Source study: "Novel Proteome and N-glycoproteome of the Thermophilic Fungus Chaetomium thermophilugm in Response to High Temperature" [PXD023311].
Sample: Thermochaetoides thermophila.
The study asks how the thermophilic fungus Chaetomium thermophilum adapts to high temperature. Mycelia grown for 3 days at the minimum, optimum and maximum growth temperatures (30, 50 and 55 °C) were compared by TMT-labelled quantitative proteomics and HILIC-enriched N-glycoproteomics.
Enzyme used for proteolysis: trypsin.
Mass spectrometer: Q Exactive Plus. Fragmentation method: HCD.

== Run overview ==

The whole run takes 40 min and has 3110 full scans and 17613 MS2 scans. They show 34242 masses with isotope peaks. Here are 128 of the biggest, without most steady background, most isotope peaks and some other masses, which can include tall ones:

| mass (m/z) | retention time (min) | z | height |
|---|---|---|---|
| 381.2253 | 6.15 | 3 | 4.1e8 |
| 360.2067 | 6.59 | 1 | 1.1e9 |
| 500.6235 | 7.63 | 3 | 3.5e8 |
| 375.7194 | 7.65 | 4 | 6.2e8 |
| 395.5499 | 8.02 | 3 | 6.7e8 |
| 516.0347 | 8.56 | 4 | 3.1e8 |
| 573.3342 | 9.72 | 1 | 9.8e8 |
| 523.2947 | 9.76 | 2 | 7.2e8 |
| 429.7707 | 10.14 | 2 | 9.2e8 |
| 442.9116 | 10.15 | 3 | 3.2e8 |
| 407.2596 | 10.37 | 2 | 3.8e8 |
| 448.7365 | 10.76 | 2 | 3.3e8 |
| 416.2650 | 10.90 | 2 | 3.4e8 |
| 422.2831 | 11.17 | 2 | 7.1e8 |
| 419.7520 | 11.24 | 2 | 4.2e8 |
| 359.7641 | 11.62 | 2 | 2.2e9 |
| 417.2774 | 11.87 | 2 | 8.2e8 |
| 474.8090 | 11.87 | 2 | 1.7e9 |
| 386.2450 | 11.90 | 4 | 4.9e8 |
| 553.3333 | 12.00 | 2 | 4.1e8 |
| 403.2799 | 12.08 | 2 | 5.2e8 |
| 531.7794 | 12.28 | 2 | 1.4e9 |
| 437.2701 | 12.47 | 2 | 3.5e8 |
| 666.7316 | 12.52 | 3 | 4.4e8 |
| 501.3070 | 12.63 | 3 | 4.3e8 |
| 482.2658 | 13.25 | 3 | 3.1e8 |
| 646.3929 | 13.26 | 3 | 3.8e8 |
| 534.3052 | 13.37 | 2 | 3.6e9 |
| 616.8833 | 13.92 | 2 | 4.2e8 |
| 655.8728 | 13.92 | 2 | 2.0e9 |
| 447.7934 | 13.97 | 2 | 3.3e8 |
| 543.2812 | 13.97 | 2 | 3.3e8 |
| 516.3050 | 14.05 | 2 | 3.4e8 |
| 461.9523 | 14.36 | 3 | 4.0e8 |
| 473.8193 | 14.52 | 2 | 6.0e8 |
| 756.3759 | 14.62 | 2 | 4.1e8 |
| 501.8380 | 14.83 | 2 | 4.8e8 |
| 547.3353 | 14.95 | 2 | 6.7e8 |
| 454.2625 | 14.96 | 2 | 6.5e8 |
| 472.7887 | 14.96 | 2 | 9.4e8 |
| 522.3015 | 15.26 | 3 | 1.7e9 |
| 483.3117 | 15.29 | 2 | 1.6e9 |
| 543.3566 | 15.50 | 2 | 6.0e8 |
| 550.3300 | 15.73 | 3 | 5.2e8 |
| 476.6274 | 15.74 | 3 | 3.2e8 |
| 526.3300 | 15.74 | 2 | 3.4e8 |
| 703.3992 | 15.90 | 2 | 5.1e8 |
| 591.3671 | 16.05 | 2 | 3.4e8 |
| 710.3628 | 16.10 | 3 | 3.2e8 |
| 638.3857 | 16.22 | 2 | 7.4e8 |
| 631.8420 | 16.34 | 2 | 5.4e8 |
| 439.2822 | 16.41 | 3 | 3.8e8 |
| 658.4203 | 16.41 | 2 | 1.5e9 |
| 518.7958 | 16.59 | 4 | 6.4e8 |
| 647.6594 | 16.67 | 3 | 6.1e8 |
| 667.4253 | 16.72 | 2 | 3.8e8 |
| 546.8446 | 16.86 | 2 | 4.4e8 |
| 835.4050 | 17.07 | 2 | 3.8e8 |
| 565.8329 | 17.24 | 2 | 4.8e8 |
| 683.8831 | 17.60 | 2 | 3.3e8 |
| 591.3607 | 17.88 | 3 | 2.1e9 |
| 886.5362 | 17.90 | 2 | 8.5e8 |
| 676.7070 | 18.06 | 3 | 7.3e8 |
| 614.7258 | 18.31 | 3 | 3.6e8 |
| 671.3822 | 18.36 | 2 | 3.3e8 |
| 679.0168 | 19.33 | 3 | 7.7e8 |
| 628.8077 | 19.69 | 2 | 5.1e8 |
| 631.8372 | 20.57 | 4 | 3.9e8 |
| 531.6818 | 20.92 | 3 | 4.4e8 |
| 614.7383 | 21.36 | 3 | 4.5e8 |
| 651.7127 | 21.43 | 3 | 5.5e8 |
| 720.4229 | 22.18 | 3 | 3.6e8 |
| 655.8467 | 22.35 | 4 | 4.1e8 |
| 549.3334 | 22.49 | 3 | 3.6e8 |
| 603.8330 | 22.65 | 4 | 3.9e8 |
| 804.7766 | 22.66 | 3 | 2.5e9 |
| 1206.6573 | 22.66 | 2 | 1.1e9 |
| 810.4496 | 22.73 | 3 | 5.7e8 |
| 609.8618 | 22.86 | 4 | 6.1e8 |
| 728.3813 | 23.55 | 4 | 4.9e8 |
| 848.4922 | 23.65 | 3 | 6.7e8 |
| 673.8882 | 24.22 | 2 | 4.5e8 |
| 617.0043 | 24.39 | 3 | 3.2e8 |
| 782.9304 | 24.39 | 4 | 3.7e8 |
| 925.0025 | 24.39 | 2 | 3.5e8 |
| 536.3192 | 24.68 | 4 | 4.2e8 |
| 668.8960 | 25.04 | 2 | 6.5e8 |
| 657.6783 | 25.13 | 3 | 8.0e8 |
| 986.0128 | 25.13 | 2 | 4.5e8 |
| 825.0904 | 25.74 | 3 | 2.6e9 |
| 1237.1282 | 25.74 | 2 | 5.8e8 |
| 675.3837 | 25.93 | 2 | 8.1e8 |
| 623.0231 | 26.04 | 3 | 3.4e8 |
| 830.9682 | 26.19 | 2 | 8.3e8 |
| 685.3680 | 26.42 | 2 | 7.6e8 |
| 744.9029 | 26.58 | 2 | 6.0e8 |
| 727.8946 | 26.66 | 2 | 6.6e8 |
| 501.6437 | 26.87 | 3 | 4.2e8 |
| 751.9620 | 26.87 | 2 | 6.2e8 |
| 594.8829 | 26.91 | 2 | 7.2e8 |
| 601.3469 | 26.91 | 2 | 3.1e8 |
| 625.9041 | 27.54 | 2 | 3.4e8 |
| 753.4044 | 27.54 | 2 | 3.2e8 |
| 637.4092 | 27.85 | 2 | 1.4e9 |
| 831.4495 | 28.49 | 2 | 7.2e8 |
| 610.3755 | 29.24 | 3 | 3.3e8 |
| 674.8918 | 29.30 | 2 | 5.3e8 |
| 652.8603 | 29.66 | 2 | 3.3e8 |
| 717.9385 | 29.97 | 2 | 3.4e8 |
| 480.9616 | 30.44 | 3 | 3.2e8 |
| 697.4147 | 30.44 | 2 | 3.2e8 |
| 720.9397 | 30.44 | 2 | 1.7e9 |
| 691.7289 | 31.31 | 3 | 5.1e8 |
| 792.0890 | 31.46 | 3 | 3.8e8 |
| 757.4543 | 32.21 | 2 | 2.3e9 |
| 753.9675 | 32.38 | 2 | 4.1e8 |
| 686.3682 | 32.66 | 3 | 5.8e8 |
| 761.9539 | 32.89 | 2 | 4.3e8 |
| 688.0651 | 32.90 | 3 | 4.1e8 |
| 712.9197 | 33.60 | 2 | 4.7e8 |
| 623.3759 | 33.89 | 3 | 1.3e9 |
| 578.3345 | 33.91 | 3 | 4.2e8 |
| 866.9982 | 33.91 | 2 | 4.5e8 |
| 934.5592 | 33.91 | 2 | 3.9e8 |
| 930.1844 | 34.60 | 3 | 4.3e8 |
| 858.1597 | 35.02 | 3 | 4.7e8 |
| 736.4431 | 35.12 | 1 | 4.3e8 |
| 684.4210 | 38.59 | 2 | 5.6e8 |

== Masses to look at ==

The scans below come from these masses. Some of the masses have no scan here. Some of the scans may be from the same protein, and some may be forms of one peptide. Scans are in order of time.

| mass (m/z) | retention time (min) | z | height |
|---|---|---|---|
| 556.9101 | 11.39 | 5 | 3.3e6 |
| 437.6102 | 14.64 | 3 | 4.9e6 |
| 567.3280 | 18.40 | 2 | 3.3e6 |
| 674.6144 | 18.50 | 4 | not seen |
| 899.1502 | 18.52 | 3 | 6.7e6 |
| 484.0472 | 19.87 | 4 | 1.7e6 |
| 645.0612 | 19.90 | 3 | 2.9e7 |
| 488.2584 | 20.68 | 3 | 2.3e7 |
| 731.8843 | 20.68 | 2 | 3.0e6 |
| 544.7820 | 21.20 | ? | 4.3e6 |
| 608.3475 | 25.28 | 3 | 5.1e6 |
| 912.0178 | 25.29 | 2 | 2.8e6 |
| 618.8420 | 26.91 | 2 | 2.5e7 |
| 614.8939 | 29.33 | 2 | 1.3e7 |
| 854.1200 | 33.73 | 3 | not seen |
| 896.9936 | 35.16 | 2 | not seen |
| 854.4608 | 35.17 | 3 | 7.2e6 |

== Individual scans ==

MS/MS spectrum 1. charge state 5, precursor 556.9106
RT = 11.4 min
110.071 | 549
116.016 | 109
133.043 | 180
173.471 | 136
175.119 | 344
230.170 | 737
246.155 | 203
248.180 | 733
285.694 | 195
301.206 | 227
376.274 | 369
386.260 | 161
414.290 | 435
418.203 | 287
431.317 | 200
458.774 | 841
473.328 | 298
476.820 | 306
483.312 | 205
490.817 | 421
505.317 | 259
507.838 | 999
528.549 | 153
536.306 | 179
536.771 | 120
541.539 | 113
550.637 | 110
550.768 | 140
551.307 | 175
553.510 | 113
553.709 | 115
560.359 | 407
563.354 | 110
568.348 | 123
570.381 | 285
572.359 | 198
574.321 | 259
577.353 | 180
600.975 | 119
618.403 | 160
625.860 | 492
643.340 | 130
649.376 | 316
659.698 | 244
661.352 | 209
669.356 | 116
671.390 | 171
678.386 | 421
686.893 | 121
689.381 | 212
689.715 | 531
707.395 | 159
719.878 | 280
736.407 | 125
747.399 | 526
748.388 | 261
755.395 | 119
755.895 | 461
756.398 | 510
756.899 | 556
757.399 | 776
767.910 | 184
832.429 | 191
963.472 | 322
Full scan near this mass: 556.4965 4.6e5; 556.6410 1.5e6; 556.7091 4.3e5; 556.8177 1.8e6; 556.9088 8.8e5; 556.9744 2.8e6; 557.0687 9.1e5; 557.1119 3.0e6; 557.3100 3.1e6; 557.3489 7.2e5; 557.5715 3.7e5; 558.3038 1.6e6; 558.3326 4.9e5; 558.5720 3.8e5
Top candidate: [+229.1629]-ALC[+57.0215]SSSSEK[+229.1629]NDEPK[+229.1629]PSK[+229.1629] - 0.99
From: Uncharacterized protein (CTHT_0026870, G0S6U1, Chaetomium thermophilum)
Assignments: y_1 = 376.27, y_3 = 560.36, y_5²⁺ = 507.84, y_6²⁺ = 572.36, y_8²⁺ = 686.89, y_9³⁺ = 577.35, y_11³⁺ = 649.38, y_12³⁺ = 678.39, y_13³⁺ = 707.40, y_14³⁺ = 736.41, b_1 = 301.21, b_2 = 414.29, b_3 = 574.32, b_4 = 661.35, b_5 = 748.39, y_6-H2O²⁺ = 563.35, b_4-H2O = 643.34, parent-NH3⁵⁺ = 553.51, Imm-C(cam) = 133.04, tag ion = 230.17, parent-NH3⁵⁺ 13C = 553.71

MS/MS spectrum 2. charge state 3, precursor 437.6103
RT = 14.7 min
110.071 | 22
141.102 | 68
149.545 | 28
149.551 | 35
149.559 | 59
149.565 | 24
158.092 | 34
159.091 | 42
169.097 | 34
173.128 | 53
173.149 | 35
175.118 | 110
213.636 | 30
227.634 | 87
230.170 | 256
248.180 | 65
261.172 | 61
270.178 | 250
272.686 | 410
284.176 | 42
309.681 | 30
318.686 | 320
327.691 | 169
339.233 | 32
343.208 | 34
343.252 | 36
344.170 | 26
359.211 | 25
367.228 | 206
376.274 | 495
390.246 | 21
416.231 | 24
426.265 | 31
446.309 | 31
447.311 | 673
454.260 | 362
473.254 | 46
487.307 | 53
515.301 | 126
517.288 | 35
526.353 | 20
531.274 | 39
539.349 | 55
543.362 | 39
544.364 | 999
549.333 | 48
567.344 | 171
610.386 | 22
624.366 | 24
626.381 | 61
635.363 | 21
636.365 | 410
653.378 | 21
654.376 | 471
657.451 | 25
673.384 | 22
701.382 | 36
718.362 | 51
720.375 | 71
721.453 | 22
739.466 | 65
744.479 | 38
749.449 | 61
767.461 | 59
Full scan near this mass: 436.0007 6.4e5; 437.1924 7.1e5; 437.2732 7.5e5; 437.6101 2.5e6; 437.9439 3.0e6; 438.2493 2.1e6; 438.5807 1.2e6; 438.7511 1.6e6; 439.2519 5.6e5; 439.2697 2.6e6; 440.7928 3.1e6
Top candidate: [+229.1629]-HSISLPAK[+229.1629] - 0.99
From: Ubiquitin-related modifier 1 (URM1, G0SE11, Chaetomium thermophilum)
Assignments: y_1 = 376.27, y_2 = 447.31, y_3 = 544.36, y_3²⁺ = 272.69, y_4 = 657.45, y_5 = 744.48, b_1 = 367.23, b_2 = 454.26, b_2²⁺ = 227.63, b_3 = 567.34, b_3²⁺ = 284.18, b_4 = 654.38, b_4²⁺ = 327.69, b_5 = 767.46, y_3-H2O = 526.35, b_3-H2O = 549.33, b_4-H2O = 636.37, b_4-H2O²⁺ = 318.69, b_5-H2O = 749.45, a_1 = 339.23, a_2 = 426.27, a_3 = 539.35, a_4 = 626.38, a_5 = 739.47, internal PA-CO = 141.10, internal PA = 169.10, Imm-H = 110.07, tag ion = 230.17

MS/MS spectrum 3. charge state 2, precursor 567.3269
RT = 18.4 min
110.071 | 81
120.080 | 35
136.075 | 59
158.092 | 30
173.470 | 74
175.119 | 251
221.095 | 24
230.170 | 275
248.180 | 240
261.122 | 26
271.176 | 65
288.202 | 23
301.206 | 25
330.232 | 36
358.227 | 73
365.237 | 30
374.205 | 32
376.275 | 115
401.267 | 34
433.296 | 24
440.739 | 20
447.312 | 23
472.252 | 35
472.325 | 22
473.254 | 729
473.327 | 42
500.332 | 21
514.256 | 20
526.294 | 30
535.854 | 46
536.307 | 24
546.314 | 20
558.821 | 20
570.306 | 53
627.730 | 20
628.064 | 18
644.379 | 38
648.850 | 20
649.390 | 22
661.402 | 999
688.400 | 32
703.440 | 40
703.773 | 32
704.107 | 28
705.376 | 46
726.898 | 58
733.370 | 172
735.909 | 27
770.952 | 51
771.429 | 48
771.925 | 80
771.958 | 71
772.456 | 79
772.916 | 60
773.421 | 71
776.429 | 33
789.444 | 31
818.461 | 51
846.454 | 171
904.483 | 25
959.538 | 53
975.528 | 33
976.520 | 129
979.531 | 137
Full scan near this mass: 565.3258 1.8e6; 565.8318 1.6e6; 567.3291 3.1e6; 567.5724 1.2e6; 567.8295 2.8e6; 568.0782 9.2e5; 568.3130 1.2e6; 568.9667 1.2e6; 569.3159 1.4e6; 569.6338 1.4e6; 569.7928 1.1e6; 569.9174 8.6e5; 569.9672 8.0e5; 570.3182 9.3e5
Top candidate: [+229.1629]-QDPYLLR - 0.85
From: Putative phosphatidylinositol 4,5-bisphosphate protein (CTHT_0048290, G0SAZ0, Chaetomium thermophilum)
Assignments: y_1 = 175.12, y_2 = 288.20, y_5 = 661.40, y_6 = 776.43, b_1 = 358.23, b_2 = 473.25, b_3 = 570.31, b_4 = 733.37, b_5 = 846.45, b_6 = 959.54, y_1-NH3 = 158.09, y_2-NH3 = 271.18, y_5-NH3 = 644.38, a_1 = 330.23, a_4 = 705.38, a_5 = 818.46, internal PY = 261.12, internal PYL = 374.21, Imm-Y = 136.08, tag ion = 230.17

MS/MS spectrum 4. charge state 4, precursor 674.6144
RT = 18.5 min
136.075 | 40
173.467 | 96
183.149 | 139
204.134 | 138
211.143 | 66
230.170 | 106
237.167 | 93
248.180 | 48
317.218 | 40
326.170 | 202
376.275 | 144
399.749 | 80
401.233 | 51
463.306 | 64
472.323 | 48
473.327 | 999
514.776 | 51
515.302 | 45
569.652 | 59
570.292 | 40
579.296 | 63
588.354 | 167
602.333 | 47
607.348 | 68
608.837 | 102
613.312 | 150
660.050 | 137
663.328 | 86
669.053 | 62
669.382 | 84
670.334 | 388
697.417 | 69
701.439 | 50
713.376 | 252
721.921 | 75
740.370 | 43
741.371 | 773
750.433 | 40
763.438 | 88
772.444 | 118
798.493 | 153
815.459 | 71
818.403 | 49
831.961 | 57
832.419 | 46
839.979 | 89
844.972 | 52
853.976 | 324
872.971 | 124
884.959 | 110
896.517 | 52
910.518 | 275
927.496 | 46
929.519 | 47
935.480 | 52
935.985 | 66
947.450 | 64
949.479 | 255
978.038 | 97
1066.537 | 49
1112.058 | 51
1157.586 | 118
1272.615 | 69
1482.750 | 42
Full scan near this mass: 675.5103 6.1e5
Top candidate: [+229.1629]-NGPDGAPLDTEK[+229.1629]DEPLDPK[+229.1629] - 0.99
From: Phosphopantothenate-cysteine ligase-like protein (CTHT_0012610, G0S176, Chaetomium thermophilum)
Assignments: y_1 = 376.28, y_2 = 473.33, y_2²⁺ = 237.17, y_3 = 588.35, y_4 = 701.44, y_5 = 798.49, y_5²⁺ = 399.75, y_10²⁺ = 815.46, y_11²⁺ = 872.97, y_12²⁺ = 929.52, y_13²⁺ = 978.04, b_2 = 401.23, b_4 = 613.31, b_5 = 670.33, b_6 = 741.37, b_9 = 1066.54, b_13²⁺ = 884.96, b_14²⁺ = 949.48, b_17²⁺ = 1112.06, a_6 = 713.38, internal PL-CO = 183.15, internal PL = 211.14, internal PLD = 326.17, internal EK[+229.1629]D = 602.33, tag ion = 230.17

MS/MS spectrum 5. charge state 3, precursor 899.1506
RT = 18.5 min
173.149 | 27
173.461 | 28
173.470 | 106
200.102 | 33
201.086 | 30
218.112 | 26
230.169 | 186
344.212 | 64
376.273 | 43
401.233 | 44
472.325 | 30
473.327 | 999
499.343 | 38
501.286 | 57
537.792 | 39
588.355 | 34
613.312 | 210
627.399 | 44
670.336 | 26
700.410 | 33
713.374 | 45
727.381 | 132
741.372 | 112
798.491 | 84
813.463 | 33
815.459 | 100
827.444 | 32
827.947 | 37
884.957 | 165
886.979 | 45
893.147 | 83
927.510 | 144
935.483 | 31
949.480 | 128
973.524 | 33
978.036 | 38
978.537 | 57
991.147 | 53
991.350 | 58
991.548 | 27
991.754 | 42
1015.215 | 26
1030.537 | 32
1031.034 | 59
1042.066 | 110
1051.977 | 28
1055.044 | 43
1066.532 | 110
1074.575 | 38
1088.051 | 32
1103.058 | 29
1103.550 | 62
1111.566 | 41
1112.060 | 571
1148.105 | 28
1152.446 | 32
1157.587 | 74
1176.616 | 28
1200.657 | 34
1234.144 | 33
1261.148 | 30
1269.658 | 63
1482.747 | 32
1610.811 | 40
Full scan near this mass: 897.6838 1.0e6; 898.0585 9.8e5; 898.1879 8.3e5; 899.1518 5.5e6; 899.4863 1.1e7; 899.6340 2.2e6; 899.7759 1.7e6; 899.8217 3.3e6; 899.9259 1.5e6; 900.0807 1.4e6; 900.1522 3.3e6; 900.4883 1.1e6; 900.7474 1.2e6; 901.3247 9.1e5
Same neutral mass as scan 4, in a different charge state and at about the same time. The peaks in common include scan 4's b_14²⁺, b_17²⁺, y_1, y_2, y_3, y_5, y_10²⁺ and y_13²⁺.
Top candidate: [+229.1629]-NGPDGAPLDTEK[+229.1629]DEPLDPK[+229.1629] - 0.99
From: Phosphopantothenate-cysteine ligase-like protein (CTHT_0012610, G0S176, Chaetomium thermophilum)
Assignments: y_1 = 376.27, y_2 = 473.33, y_3 = 588.36, y_5 = 798.49, y_8²⁺ = 700.41, y_10²⁺ = 815.46, y_13²⁺ = 978.04, y_15²⁺ = 1042.07, y_17²⁺ = 1148.11, y_18²⁺ = 1176.62, b_1 = 344.21, b_2 = 401.23, b_4 = 613.31, b_5 = 670.34, b_6 = 741.37, b_9 = 1066.53, b_12²⁺ = 827.44, b_13²⁺ = 884.96, b_14²⁺ = 949.48, b_17²⁺ = 1112.06, b_17-H2O²⁺ = 1103.06, b_17-NH3²⁺ = 1103.55, a_6 = 713.37, parent-H2O³⁺ = 893.15, tag ion = 230.17, b_12²⁺ 13C = 827.95, y_13²⁺ 13C = 978.54

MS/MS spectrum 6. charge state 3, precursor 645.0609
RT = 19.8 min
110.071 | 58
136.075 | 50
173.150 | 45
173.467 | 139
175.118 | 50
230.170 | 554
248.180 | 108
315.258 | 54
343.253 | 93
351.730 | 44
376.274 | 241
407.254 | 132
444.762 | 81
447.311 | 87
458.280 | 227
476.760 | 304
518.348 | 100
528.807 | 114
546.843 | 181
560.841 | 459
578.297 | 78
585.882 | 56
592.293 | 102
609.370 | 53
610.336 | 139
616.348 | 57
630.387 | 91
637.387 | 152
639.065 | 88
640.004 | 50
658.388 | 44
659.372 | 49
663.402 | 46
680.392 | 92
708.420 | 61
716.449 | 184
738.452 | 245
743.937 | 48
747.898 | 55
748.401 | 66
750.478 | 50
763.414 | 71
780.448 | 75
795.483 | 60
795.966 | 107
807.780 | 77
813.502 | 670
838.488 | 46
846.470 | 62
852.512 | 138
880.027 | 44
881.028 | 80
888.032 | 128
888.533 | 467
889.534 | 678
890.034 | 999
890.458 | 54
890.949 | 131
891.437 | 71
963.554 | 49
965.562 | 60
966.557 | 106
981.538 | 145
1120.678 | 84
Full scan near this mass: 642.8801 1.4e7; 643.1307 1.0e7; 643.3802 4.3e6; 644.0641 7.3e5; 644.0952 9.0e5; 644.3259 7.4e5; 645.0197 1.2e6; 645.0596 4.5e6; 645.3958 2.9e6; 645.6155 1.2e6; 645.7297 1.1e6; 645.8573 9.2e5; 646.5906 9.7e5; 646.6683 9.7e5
Top candidate: [+229.1629]-LDGTFK[+229.1629]PPTAAK[+229.1629] - 0.99
From: U2 small nuclear ribonucleoprotein B'-like protein (CTHT_0054050, G0SBL9, Chaetomium thermophilum)
Assignments: y_1 = 376.27, y_2 = 447.31, y_3 = 518.35, y_5 = 716.45, y_6 = 813.50, y_6²⁺ = 407.25, y_7²⁺ = 585.88, y_10²⁺ = 738.45, y_11²⁺ = 795.97, b_1 = 343.25, b_2 = 458.28, b_4 = 616.35, b_5 = 763.41, b_6 = 1120.68, b_6²⁺ = 560.84, b_7²⁺ = 609.37, b_9²⁺ = 708.42, b_10²⁺ = 743.94, y_6-H2O = 795.48, a_1 = 315.26, internal GTFK[+229.1629] = 663.40, tag ion = 230.17

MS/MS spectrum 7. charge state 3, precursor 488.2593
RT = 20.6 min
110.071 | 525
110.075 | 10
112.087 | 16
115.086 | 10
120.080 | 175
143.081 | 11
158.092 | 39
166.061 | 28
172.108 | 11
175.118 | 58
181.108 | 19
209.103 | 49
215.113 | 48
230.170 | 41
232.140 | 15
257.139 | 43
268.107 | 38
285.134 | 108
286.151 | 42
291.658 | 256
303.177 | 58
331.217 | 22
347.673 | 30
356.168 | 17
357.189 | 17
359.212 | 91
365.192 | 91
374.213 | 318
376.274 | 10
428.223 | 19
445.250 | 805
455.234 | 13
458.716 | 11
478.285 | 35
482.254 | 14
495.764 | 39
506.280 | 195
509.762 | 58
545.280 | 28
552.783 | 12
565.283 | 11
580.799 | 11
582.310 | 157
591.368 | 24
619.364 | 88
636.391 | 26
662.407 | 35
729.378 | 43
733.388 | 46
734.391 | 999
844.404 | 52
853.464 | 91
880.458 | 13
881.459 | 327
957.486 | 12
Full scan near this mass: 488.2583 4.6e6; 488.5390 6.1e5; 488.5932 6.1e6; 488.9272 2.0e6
Top candidate: [+229.1629]-EFIDFHAAAGR - 0.99
From: Phosphopantothenate-cysteine ligase-like protein (CTHT_0012610, G0S176, Chaetomium thermophilum)
Assignments: y_1 = 175.12, y_2 = 232.14, y_3 = 303.18, y_4 = 374.21, y_5 = 445.25, y_6 = 582.31, y_6²⁺ = 291.66, y_7 = 729.38, y_7²⁺ = 365.19, y_8 = 844.40, y_9 = 957.49, y_10²⁺ = 552.78, b_1 = 359.21, b_2 = 506.28, b_3 = 619.36, b_4 = 734.39, b_5 = 881.46, b_6²⁺ = 509.76, b_7²⁺ = 545.28, b_8²⁺ = 580.80, y_1-NH3 = 158.09, y_2-NH3 = 215.11, y_3-NH3 = 286.15, y_4-NH3 = 357.19, y_5-NH3 = 428.22, y_6-NH3 = 565.28, a_1 = 331.22, a_2 = 478.29, a_3 = 591.37, a_5 = 853.46, parent-H2O³⁺ = 482.25, internal AA-CO = 115.09, internal AA = 143.08, internal HA-CO = 181.11, internal HA = 209.10, internal FH-CO = 257.14, internal FH = 285.13, internal FHA = 356.17, Imm-H = 110.07, Imm-R-NH3 = 112.09, Imm-F = 120.08, tag ion = 230.17

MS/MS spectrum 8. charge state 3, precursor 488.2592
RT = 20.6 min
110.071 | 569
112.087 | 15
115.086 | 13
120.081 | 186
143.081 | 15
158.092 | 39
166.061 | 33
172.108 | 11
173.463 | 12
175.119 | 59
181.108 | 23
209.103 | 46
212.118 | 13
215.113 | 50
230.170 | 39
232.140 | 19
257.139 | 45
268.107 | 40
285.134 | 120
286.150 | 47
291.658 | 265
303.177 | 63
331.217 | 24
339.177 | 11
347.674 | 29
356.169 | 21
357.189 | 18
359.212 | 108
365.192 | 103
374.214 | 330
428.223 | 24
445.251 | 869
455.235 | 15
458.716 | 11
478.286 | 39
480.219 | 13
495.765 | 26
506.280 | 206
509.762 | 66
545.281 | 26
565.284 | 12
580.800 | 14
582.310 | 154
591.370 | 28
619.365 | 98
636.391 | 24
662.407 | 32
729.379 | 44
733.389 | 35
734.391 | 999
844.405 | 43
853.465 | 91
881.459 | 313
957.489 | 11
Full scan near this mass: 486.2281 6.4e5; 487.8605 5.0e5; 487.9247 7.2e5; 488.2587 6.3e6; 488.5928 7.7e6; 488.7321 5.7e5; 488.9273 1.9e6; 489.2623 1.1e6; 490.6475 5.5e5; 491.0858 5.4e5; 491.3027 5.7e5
The same precursor as scan 7 and at about the same time. Recurring here: that scan's y_4, y_5, y_6, y_6²⁺, y_7, y_7²⁺, y_8 and y_9.
Top candidate: [+229.1629]-EFIDFHAAAGR - 0.99
From: Phosphopantothenate-cysteine ligase-like protein (CTHT_0012610, G0S176, Chaetomium thermophilum)
Assignments: y_1 = 175.12, y_2 = 232.14, y_3 = 303.18, y_4 = 374.21, y_5 = 445.25, y_6 = 582.31, y_6²⁺ = 291.66, y_7 = 729.38, y_7²⁺ = 365.19, y_8 = 844.41, y_9 = 957.49, b_1 = 359.21, b_2 = 506.28, b_3 = 619.37, b_4 = 734.39, b_5 = 881.46, b_6²⁺ = 509.76, b_7²⁺ = 545.28, b_8²⁺ = 580.80, y_1-NH3 = 158.09, y_2-NH3 = 215.11, y_3-NH3 = 286.15, y_4-NH3 = 357.19, y_5-NH3 = 428.22, y_6-NH3 = 565.28, a_1 = 331.22, a_2 = 478.29, a_3 = 591.37, a_5 = 853.47, internal AA-CO = 115.09, internal AA = 143.08, internal HA-CO = 181.11, internal HA = 209.10, internal FH-CO = 257.14, internal FH = 285.13, internal FHA = 356.17, Imm-H = 110.07, Imm-R-NH3 = 112.09, Imm-F = 120.08, tag ion = 230.17

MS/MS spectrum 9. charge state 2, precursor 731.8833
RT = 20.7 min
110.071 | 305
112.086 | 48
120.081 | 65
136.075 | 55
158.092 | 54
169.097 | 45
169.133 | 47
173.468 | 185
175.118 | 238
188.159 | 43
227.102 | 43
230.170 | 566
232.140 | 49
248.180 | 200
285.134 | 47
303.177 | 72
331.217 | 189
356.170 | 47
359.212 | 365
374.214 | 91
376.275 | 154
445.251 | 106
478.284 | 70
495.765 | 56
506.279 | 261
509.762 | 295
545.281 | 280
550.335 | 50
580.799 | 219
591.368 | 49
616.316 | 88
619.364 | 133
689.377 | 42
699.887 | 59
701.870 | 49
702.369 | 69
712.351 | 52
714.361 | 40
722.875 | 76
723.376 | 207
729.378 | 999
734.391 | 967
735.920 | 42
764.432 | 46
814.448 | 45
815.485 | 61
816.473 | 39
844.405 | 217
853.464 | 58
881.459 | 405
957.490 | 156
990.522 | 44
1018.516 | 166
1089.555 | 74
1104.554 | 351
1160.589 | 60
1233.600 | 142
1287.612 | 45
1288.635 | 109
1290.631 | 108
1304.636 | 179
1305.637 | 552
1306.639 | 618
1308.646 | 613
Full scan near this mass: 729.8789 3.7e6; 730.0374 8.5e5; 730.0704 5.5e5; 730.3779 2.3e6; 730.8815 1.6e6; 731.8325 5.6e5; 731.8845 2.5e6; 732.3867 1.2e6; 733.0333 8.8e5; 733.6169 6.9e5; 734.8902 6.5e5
Same neutral mass as scan 8, at another charge and at about the same time. Recurring here: that scan's y_1, y_2, y_3, y_4, y_5, y_7, y_8 and y_9.
Top candidate: [+229.1629]-EFIDFHAAAGR - 0.99
From: Phosphopantothenate-cysteine ligase-like protein (CTHT_0012610, G0S176, Chaetomium thermophilum)
Assignments: y_1 = 175.12, y_2 = 232.14, y_3 = 303.18, y_4 = 374.21, y_5 = 445.25, y_7 = 729.38, y_8 = 844.41, y_9 = 957.49, y_10 = 1104.55, b_1 = 359.21, b_2 = 506.28, b_3 = 619.36, b_4 = 734.39, b_5 = 881.46, b_6 = 1018.52, b_6²⁺ = 509.76, b_7 = 1089.56, b_7²⁺ = 545.28, b_8 = 1160.59, b_8²⁺ = 580.80, b_9²⁺ = 616.32, y_1-NH3 = 158.09, y_7-NH3 = 712.35, a_1 = 331.22, a_2 = 478.28, a_3 = 591.37, a_5 = 853.46, a_6 = 990.52, parent-H2O²⁺ = 722.88, parent-NH3²⁺ = 723.38, internal FH = 285.13, internal FHA = 356.17, Imm-H = 110.07, Imm-R-NH3 = 112.09, Imm-F = 120.08, tag ion = 230.17

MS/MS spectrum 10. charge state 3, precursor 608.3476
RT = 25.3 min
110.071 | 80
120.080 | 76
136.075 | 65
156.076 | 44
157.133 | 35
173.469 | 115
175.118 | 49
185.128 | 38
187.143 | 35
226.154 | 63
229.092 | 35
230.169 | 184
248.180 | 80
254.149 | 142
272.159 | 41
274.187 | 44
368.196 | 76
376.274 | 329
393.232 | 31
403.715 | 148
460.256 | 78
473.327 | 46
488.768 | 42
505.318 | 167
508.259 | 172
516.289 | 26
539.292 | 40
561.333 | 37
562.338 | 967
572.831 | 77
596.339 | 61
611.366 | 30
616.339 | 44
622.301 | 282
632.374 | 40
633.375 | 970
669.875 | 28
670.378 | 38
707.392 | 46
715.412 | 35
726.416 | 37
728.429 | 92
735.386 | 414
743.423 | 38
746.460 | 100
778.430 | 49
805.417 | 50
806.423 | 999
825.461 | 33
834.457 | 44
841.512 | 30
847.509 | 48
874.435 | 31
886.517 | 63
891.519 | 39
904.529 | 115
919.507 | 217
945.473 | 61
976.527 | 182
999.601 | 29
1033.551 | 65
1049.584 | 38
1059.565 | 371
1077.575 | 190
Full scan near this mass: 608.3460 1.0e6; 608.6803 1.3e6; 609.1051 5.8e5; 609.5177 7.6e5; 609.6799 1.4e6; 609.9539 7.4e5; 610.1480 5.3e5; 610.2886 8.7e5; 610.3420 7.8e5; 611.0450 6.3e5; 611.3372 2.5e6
Top candidate: [+229.1629]-YN[+0.9840]NLAIGTIAGEK[+229.1629] - 0.98
From: Acyl-CoA dehydrogenase-like protein (CTHT_0063350, G0SED4, Chaetomium thermophilum)
Assignments: y_1 = 376.27, y_2 = 505.32, y_3 = 562.34, y_4 = 633.38, y_5 = 746.46, y_6 = 847.51, y_7 = 904.53, b_1 = 393.23, b_2 = 508.26, b_3 = 622.30, b_4 = 735.39, b_5 = 806.42, b_6 = 919.51, b_7 = 976.53, b_8 = 1077.58, y_7-H2O = 886.52, y_8-H2O = 999.60, y_12-NH3²⁺ = 707.39, b_8-H2O = 1059.57, a_5 = 778.43, a_8 = 1049.58, internal LA-CO = 157.13, internal LA = 185.13, internal IGT-H2O = 254.15, internal IGT = 272.16, Imm-Y = 136.08, tag ion = 230.17

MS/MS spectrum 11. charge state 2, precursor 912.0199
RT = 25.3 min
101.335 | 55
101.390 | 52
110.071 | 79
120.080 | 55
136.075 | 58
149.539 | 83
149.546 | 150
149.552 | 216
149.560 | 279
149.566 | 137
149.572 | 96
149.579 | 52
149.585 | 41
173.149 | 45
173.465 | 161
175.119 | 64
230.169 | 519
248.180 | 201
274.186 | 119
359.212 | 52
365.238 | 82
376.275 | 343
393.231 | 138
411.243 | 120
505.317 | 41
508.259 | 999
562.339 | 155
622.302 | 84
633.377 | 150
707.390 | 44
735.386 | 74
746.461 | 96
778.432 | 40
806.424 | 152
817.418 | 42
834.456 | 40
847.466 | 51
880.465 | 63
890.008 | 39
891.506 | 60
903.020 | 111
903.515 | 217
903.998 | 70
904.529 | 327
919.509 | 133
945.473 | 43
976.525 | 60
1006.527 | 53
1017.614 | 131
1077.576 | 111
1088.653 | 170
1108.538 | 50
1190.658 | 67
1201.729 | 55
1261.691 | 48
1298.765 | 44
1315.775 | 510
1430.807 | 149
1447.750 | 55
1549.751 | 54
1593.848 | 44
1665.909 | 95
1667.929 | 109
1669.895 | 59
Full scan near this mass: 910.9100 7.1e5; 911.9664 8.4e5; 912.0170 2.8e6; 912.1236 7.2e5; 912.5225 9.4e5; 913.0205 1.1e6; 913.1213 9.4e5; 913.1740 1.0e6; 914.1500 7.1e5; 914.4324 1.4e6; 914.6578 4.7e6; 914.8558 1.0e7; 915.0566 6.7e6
The same neutral mass as scan 10, at another charge and at about the same time. The peaks in common include that scan's b_7, b_8, y_1, y_2, y_3, y_4, y_5 and y_7.
Top candidate: [+229.1629]-YN[+0.9840]NLAIGTIAGEK[+229.1629] - 0.99
From: Acyl-CoA dehydrogenase-like protein (CTHT_0063350, G0SED4, Chaetomium thermophilum)
Assignments: y_1 = 376.28, y_2 = 505.32, y_3 = 562.34, y_4 = 633.38, y_5 = 746.46, y_7 = 904.53, y_8 = 1017.61, y_9 = 1088.65, y_10 = 1201.73, y_11 = 1315.78, y_12 = 1430.81, b_1 = 393.23, b_2 = 508.26, b_3 = 622.30, b_4 = 735.39, b_5 = 806.42, b_6 = 919.51, b_7 = 976.53, b_8 = 1077.58, b_9 = 1190.66, b_10 = 1261.69, b_12 = 1447.75, y_12-NH3²⁺ = 707.39, a_1 = 365.24, a_5 = 778.43, parent-H2O²⁺ = 903.02, Imm-Y = 136.08, tag ion = 230.17, parent-H2O²⁺ 13C = 903.52

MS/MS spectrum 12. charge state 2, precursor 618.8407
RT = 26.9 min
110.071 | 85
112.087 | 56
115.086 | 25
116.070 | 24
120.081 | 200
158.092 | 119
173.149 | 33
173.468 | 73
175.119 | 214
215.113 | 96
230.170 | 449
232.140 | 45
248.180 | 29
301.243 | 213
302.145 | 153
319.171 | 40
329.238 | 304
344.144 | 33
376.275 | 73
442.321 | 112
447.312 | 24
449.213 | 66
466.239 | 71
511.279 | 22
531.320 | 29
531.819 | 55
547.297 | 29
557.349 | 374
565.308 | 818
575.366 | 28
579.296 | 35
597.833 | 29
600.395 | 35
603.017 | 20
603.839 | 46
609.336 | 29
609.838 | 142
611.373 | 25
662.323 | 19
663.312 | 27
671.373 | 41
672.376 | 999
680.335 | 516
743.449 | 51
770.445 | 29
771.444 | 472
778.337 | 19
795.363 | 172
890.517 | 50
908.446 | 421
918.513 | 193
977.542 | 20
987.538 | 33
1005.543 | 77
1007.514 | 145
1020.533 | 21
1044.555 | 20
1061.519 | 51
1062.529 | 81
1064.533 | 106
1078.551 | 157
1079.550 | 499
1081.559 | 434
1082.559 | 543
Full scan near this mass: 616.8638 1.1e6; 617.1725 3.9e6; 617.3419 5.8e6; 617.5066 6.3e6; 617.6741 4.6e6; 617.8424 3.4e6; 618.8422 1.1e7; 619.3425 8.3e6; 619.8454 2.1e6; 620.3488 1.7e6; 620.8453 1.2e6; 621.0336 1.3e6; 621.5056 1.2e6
Top candidate: [+229.1629]-VLDDVFSGR - 0.99
From: Acyl-CoA dehydrogenase-like protein (CTHT_0063350, G0SED4, Chaetomium thermophilum)
Assignments: y_1 = 175.12, y_2 = 232.14, y_3 = 319.17, y_4 = 466.24, y_5 = 565.31, y_6 = 680.34, y_7 = 795.36, y_8 = 908.45, b_1 = 329.24, b_2 = 442.32, b_3 = 557.35, b_4 = 672.38, b_5 = 771.44, b_6 = 918.51, b_7 = 1005.54, y_1-NH3 = 158.09, y_2-NH3 = 215.11, y_3-NH3 = 302.15, y_4-NH3 = 449.21, y_5-H2O = 547.30, y_6-H2O = 662.32, y_6-NH3 = 663.31, y_7-NH3 = 778.34, b_7-H2O = 987.54, b_8-H2O = 1044.56, a_1 = 301.24, a_5 = 743.45, a_6 = 890.52, parent-H2O²⁺ = 609.84, internal LDD = 344.14, Imm-R-NH3 = 112.09, Imm-F = 120.08, tag ion = 230.17

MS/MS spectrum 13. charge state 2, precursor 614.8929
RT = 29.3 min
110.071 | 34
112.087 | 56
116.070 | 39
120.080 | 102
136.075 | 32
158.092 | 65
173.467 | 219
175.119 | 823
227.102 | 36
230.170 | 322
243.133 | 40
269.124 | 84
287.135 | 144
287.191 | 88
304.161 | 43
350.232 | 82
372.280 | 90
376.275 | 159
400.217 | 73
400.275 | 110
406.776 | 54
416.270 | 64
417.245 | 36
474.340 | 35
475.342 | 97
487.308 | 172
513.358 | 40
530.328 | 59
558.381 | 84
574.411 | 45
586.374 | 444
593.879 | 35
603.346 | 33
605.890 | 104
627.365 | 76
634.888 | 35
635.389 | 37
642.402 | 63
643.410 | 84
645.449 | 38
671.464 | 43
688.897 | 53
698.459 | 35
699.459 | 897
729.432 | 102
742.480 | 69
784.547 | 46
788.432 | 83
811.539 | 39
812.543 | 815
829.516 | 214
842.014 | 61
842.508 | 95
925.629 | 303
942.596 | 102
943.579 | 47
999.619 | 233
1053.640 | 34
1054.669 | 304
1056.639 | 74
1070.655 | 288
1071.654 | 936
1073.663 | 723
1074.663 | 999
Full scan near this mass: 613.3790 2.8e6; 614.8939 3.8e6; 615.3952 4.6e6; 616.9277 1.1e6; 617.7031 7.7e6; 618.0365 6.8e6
Top candidate: [+229.1629]-GLSVLLIER - 0.99
From: Acyl-CoA dehydrogenase-like protein (CTHT_0063350, G0SED4, Chaetomium thermophilum)
Assignments: y_1 = 175.12, y_2 = 304.16, y_3 = 417.25, y_4 = 530.33, y_5 = 643.41, y_6 = 742.48, y_7 = 829.52, y_8 = 942.60, b_1 = 287.19, b_2 = 400.28, b_3 = 487.31, b_4 = 586.37, b_5 = 699.46, b_6 = 812.54, b_7 = 925.63, b_8 = 1054.67, y_1-NH3 = 158.09, y_2-NH3 = 287.14, y_3-NH3 = 400.22, a_2 = 372.28, a_4 = 558.38, a_5 = 671.46, a_6 = 784.55, parent-H2O²⁺ = 605.89, internal IE = 243.13, Imm-R-NH3 = 112.09, tag ion = 230.17

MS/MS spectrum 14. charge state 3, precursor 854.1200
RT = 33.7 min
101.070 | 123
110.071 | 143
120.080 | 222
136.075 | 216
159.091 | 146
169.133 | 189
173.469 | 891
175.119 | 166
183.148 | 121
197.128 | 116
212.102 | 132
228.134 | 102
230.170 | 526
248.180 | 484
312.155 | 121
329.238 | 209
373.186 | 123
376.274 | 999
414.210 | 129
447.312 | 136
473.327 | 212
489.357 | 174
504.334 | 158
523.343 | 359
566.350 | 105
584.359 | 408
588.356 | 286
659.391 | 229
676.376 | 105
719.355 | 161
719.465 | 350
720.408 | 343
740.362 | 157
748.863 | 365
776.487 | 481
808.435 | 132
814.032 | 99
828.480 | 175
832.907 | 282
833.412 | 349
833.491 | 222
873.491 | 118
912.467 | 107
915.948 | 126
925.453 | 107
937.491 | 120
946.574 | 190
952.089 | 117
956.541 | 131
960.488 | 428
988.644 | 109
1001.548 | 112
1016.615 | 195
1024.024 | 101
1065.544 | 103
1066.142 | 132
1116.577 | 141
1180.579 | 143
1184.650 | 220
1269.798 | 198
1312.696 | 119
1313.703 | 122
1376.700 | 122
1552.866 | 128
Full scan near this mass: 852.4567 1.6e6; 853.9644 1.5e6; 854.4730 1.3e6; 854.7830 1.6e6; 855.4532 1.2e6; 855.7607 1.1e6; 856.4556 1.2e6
Top candidate: [+229.1629]-VPGTPFQLDPVN[+0.9840]GAFNIGAM[+15.9949]IR - 0.90
From: 2-methylcitrate dehydratase-like protein (CTHT_0013170, G0S1D1, Chaetomium thermophilum)
Assignments: y_1 = 175.12, y_6 = 676.38, y_8 = 937.49, y_10 = 1065.54, y_11 = 1180.58, y_13 = 1376.70, b_1 = 329.24, b_4 = 584.36, b_6 = 828.48, b_7 = 956.54, b_9 = 1184.65, y_8-CH4SO = 873.49, y_10-CH4SO = 1001.55, y_11-CH4SO = 1116.58, y_13-CH4SO = 1312.70, b_4-H2O = 566.35, Imm-Q = 101.07, Imm-F = 120.08, tag ion = 230.17, y_13-CH4SO 13C = 1313.70

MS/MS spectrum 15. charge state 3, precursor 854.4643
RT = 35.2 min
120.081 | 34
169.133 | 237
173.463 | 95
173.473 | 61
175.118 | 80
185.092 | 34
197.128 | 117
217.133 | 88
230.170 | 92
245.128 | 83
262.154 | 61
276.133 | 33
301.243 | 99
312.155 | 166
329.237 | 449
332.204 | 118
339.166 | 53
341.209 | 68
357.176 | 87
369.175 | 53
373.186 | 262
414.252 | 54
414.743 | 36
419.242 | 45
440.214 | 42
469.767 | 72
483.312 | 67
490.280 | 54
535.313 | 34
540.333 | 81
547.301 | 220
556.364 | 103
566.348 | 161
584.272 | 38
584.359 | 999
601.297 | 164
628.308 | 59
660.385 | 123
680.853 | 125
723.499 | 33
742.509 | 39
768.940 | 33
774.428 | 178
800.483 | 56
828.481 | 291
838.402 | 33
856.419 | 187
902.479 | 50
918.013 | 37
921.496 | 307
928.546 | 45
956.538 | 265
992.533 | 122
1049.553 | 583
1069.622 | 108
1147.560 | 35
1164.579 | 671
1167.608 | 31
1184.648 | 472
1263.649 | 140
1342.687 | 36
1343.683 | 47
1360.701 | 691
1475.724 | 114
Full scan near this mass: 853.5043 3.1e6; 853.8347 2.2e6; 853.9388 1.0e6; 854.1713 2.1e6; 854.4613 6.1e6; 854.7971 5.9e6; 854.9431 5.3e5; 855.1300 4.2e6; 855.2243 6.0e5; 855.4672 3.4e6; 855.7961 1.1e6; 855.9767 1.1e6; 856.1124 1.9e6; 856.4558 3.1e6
Top candidate: [+229.1629]-VPGTPFQLDP[+15.9949]VNGAFNIGAMIR with an M+2 precursor - 0.90
From: 2-methylcitrate dehydratase-like protein (CTHT_0013170, G0S1D1, Chaetomium thermophilum)
Assignments: y_1 = 175.12, y_3 = 419.24, y_4 = 490.28, y_5 = 547.30, y_6 = 660.39, y_7 = 774.43, y_8 = 921.50, y_9 = 992.53, y_10 = 1049.55, b_1 = 329.24, b_3 = 483.31, b_4 = 584.36, b_6 = 828.48, b_7 = 956.54, b_8 = 1069.62, b_9 = 1184.65, b_4-H2O = 566.35, a_1 = 301.24, a_4 = 556.36, a_6 = 800.48, a_7 = 928.55, internal PF-CO = 217.13, internal PF = 245.13, internal FQ = 276.13, internal QLD = 357.18, internal PFQ = 373.19, internal PFQLD = 601.30, internal PGTPFQ = 628.31, Imm-F = 120.08, tag ion = 230.17

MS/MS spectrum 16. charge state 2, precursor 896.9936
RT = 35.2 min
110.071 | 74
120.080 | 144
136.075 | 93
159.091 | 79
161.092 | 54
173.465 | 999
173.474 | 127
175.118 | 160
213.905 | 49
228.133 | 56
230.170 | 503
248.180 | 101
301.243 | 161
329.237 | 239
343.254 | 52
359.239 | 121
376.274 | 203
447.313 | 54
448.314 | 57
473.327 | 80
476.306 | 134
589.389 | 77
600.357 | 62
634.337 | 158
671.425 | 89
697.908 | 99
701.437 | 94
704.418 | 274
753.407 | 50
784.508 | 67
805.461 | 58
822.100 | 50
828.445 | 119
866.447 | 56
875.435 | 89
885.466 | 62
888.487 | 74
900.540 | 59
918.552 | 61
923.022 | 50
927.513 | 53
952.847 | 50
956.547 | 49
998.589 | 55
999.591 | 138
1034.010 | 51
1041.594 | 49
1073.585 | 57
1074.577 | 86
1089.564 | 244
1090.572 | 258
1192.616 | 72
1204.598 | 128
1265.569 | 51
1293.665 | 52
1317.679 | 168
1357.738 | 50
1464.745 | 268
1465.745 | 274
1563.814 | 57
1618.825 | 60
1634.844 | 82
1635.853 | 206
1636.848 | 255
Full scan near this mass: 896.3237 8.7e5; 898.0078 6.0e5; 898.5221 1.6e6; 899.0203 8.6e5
Top candidate: [+229.1629]-VFLDTLGC[+57.0215]GLEALR - 0.99
From: 2-methylcitrate dehydratase-like protein (CTHT_0013170, G0S1D1, Chaetomium thermophilum)
Assignments: y_1 = 175.12, y_3 = 359.24, y_8 = 875.44, y_10 = 1089.56, y_11 = 1204.60, y_12 = 1317.68, y_13 = 1464.75, b_1 = 329.24, b_2 = 476.31, b_3 = 589.39, b_4 = 704.42, b_5 = 805.46, b_6 = 918.55, b_9 = 1192.62, b_6-H2O = 900.54, a_1 = 301.24, a_2 = 448.31, parent-NH3²⁺ = 888.49, Imm-F = 120.08, tag ion = 230.17, y_10 13C = 1090.57, y_13 13C = 1465.75

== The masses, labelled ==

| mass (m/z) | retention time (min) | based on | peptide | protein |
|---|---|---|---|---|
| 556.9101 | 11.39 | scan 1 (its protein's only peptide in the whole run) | [+229.1629]-ALC[+57.0215]SSSSEK[+229.1629]NDEPK[+229.1629]PSK[+229.1629] | Uncharacterized protein (G0S6U1) (rests on one peptide) |
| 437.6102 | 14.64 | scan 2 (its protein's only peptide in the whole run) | [+229.1629]-HSISLPAK[+229.1629] | URM1 (rests on one peptide) |
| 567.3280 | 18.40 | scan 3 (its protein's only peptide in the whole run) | [+229.1629]-QDPYLLR | Putative phosphatidylinositol 4,5-bisphosphate protein (G0SAZ0) (rests on one peptide) |
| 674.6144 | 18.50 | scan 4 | [+229.1629]-NGPDGAPLDTEK[+229.1629]DEPLDPK[+229.1629] | Phosphopantothenate-cysteine ligase-like protein (G0S176) |
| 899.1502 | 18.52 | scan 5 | [+229.1629]-NGPDGAPLDTEK[+229.1629]DEPLDPK[+229.1629] | Phosphopantothenate-cysteine ligase-like protein (G0S176) |
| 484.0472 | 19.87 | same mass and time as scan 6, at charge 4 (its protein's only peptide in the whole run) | [+229.1629]-LDGTFK[+229.1629]PPTAAK[+229.1629] | U2 small nuclear ribonucleoprotein B'-like protein (G0SBL9) (rests on one peptide) |
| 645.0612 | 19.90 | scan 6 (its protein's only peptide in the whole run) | [+229.1629]-LDGTFK[+229.1629]PPTAAK[+229.1629] | U2 small nuclear ribonucleoprotein B'-like protein (G0SBL9) (rests on one peptide) |
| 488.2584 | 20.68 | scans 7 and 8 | [+229.1629]-EFIDFHAAAGR | Phosphopantothenate-cysteine ligase-like protein (G0S176) |
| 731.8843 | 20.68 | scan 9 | [+229.1629]-EFIDFHAAAGR | Phosphopantothenate-cysteine ligase-like protein (G0S176) |
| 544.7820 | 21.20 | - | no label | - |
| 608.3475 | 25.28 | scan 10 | [+229.1629]-YN[+0.9840]NLAIGTIAGEK[+229.1629] | Acyl-CoA dehydrogenase-like protein (G0SED4) |
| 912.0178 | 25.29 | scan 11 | [+229.1629]-YN[+0.9840]NLAIGTIAGEK[+229.1629] | Acyl-CoA dehydrogenase-like protein (G0SED4) |
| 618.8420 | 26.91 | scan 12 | [+229.1629]-VLDDVFSGR | Acyl-CoA dehydrogenase-like protein (G0SED4) |
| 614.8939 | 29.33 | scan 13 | [+229.1629]-GLSVLLIER | Acyl-CoA dehydrogenase-like protein (G0SED4) |
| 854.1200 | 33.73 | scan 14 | [+229.1629]-VPGTPFQLDPVN[+0.9840]GAFNIGAM[+15.9949]IR | 2-methylcitrate dehydratase-like protein (G0S1D1) |
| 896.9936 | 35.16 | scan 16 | [+229.1629]-VFLDTLGC[+57.0215]GLEALR | 2-methylcitrate dehydratase-like protein (G0S1D1) |
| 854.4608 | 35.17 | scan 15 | [+229.1629]-VPGTPFQLDP[+15.9949]VNGAFNIGAMIR with an M+2 precursor | 2-methylcitrate dehydratase-like protein (G0S1D1) |

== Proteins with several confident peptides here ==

- Scans 4, 5, 7, 8 and 9: 2 peptides of Phosphopantothenate-cysteine ligase-like protein (CTHT_0012610, G0S176, Chaetomium thermophilum). These scans cover residues 41-51 and 339-357 of its 394 residues.
- Scans 10, 11, 12 and 13: 3 peptides of Acyl-CoA dehydrogenase-like protein (CTHT_0063350, G0SED4, Chaetomium thermophilum). These scans cover residues 75-87, 238-246 and 305-313 of its 519 residues.
- Scans 14, 15 and 16: 2 peptides of 2-methylcitrate dehydratase-like protein (CTHT_0013170, G0S1D1, Chaetomium thermophilum). These scans cover residues 109-122 and 145-166 of its 566 residues.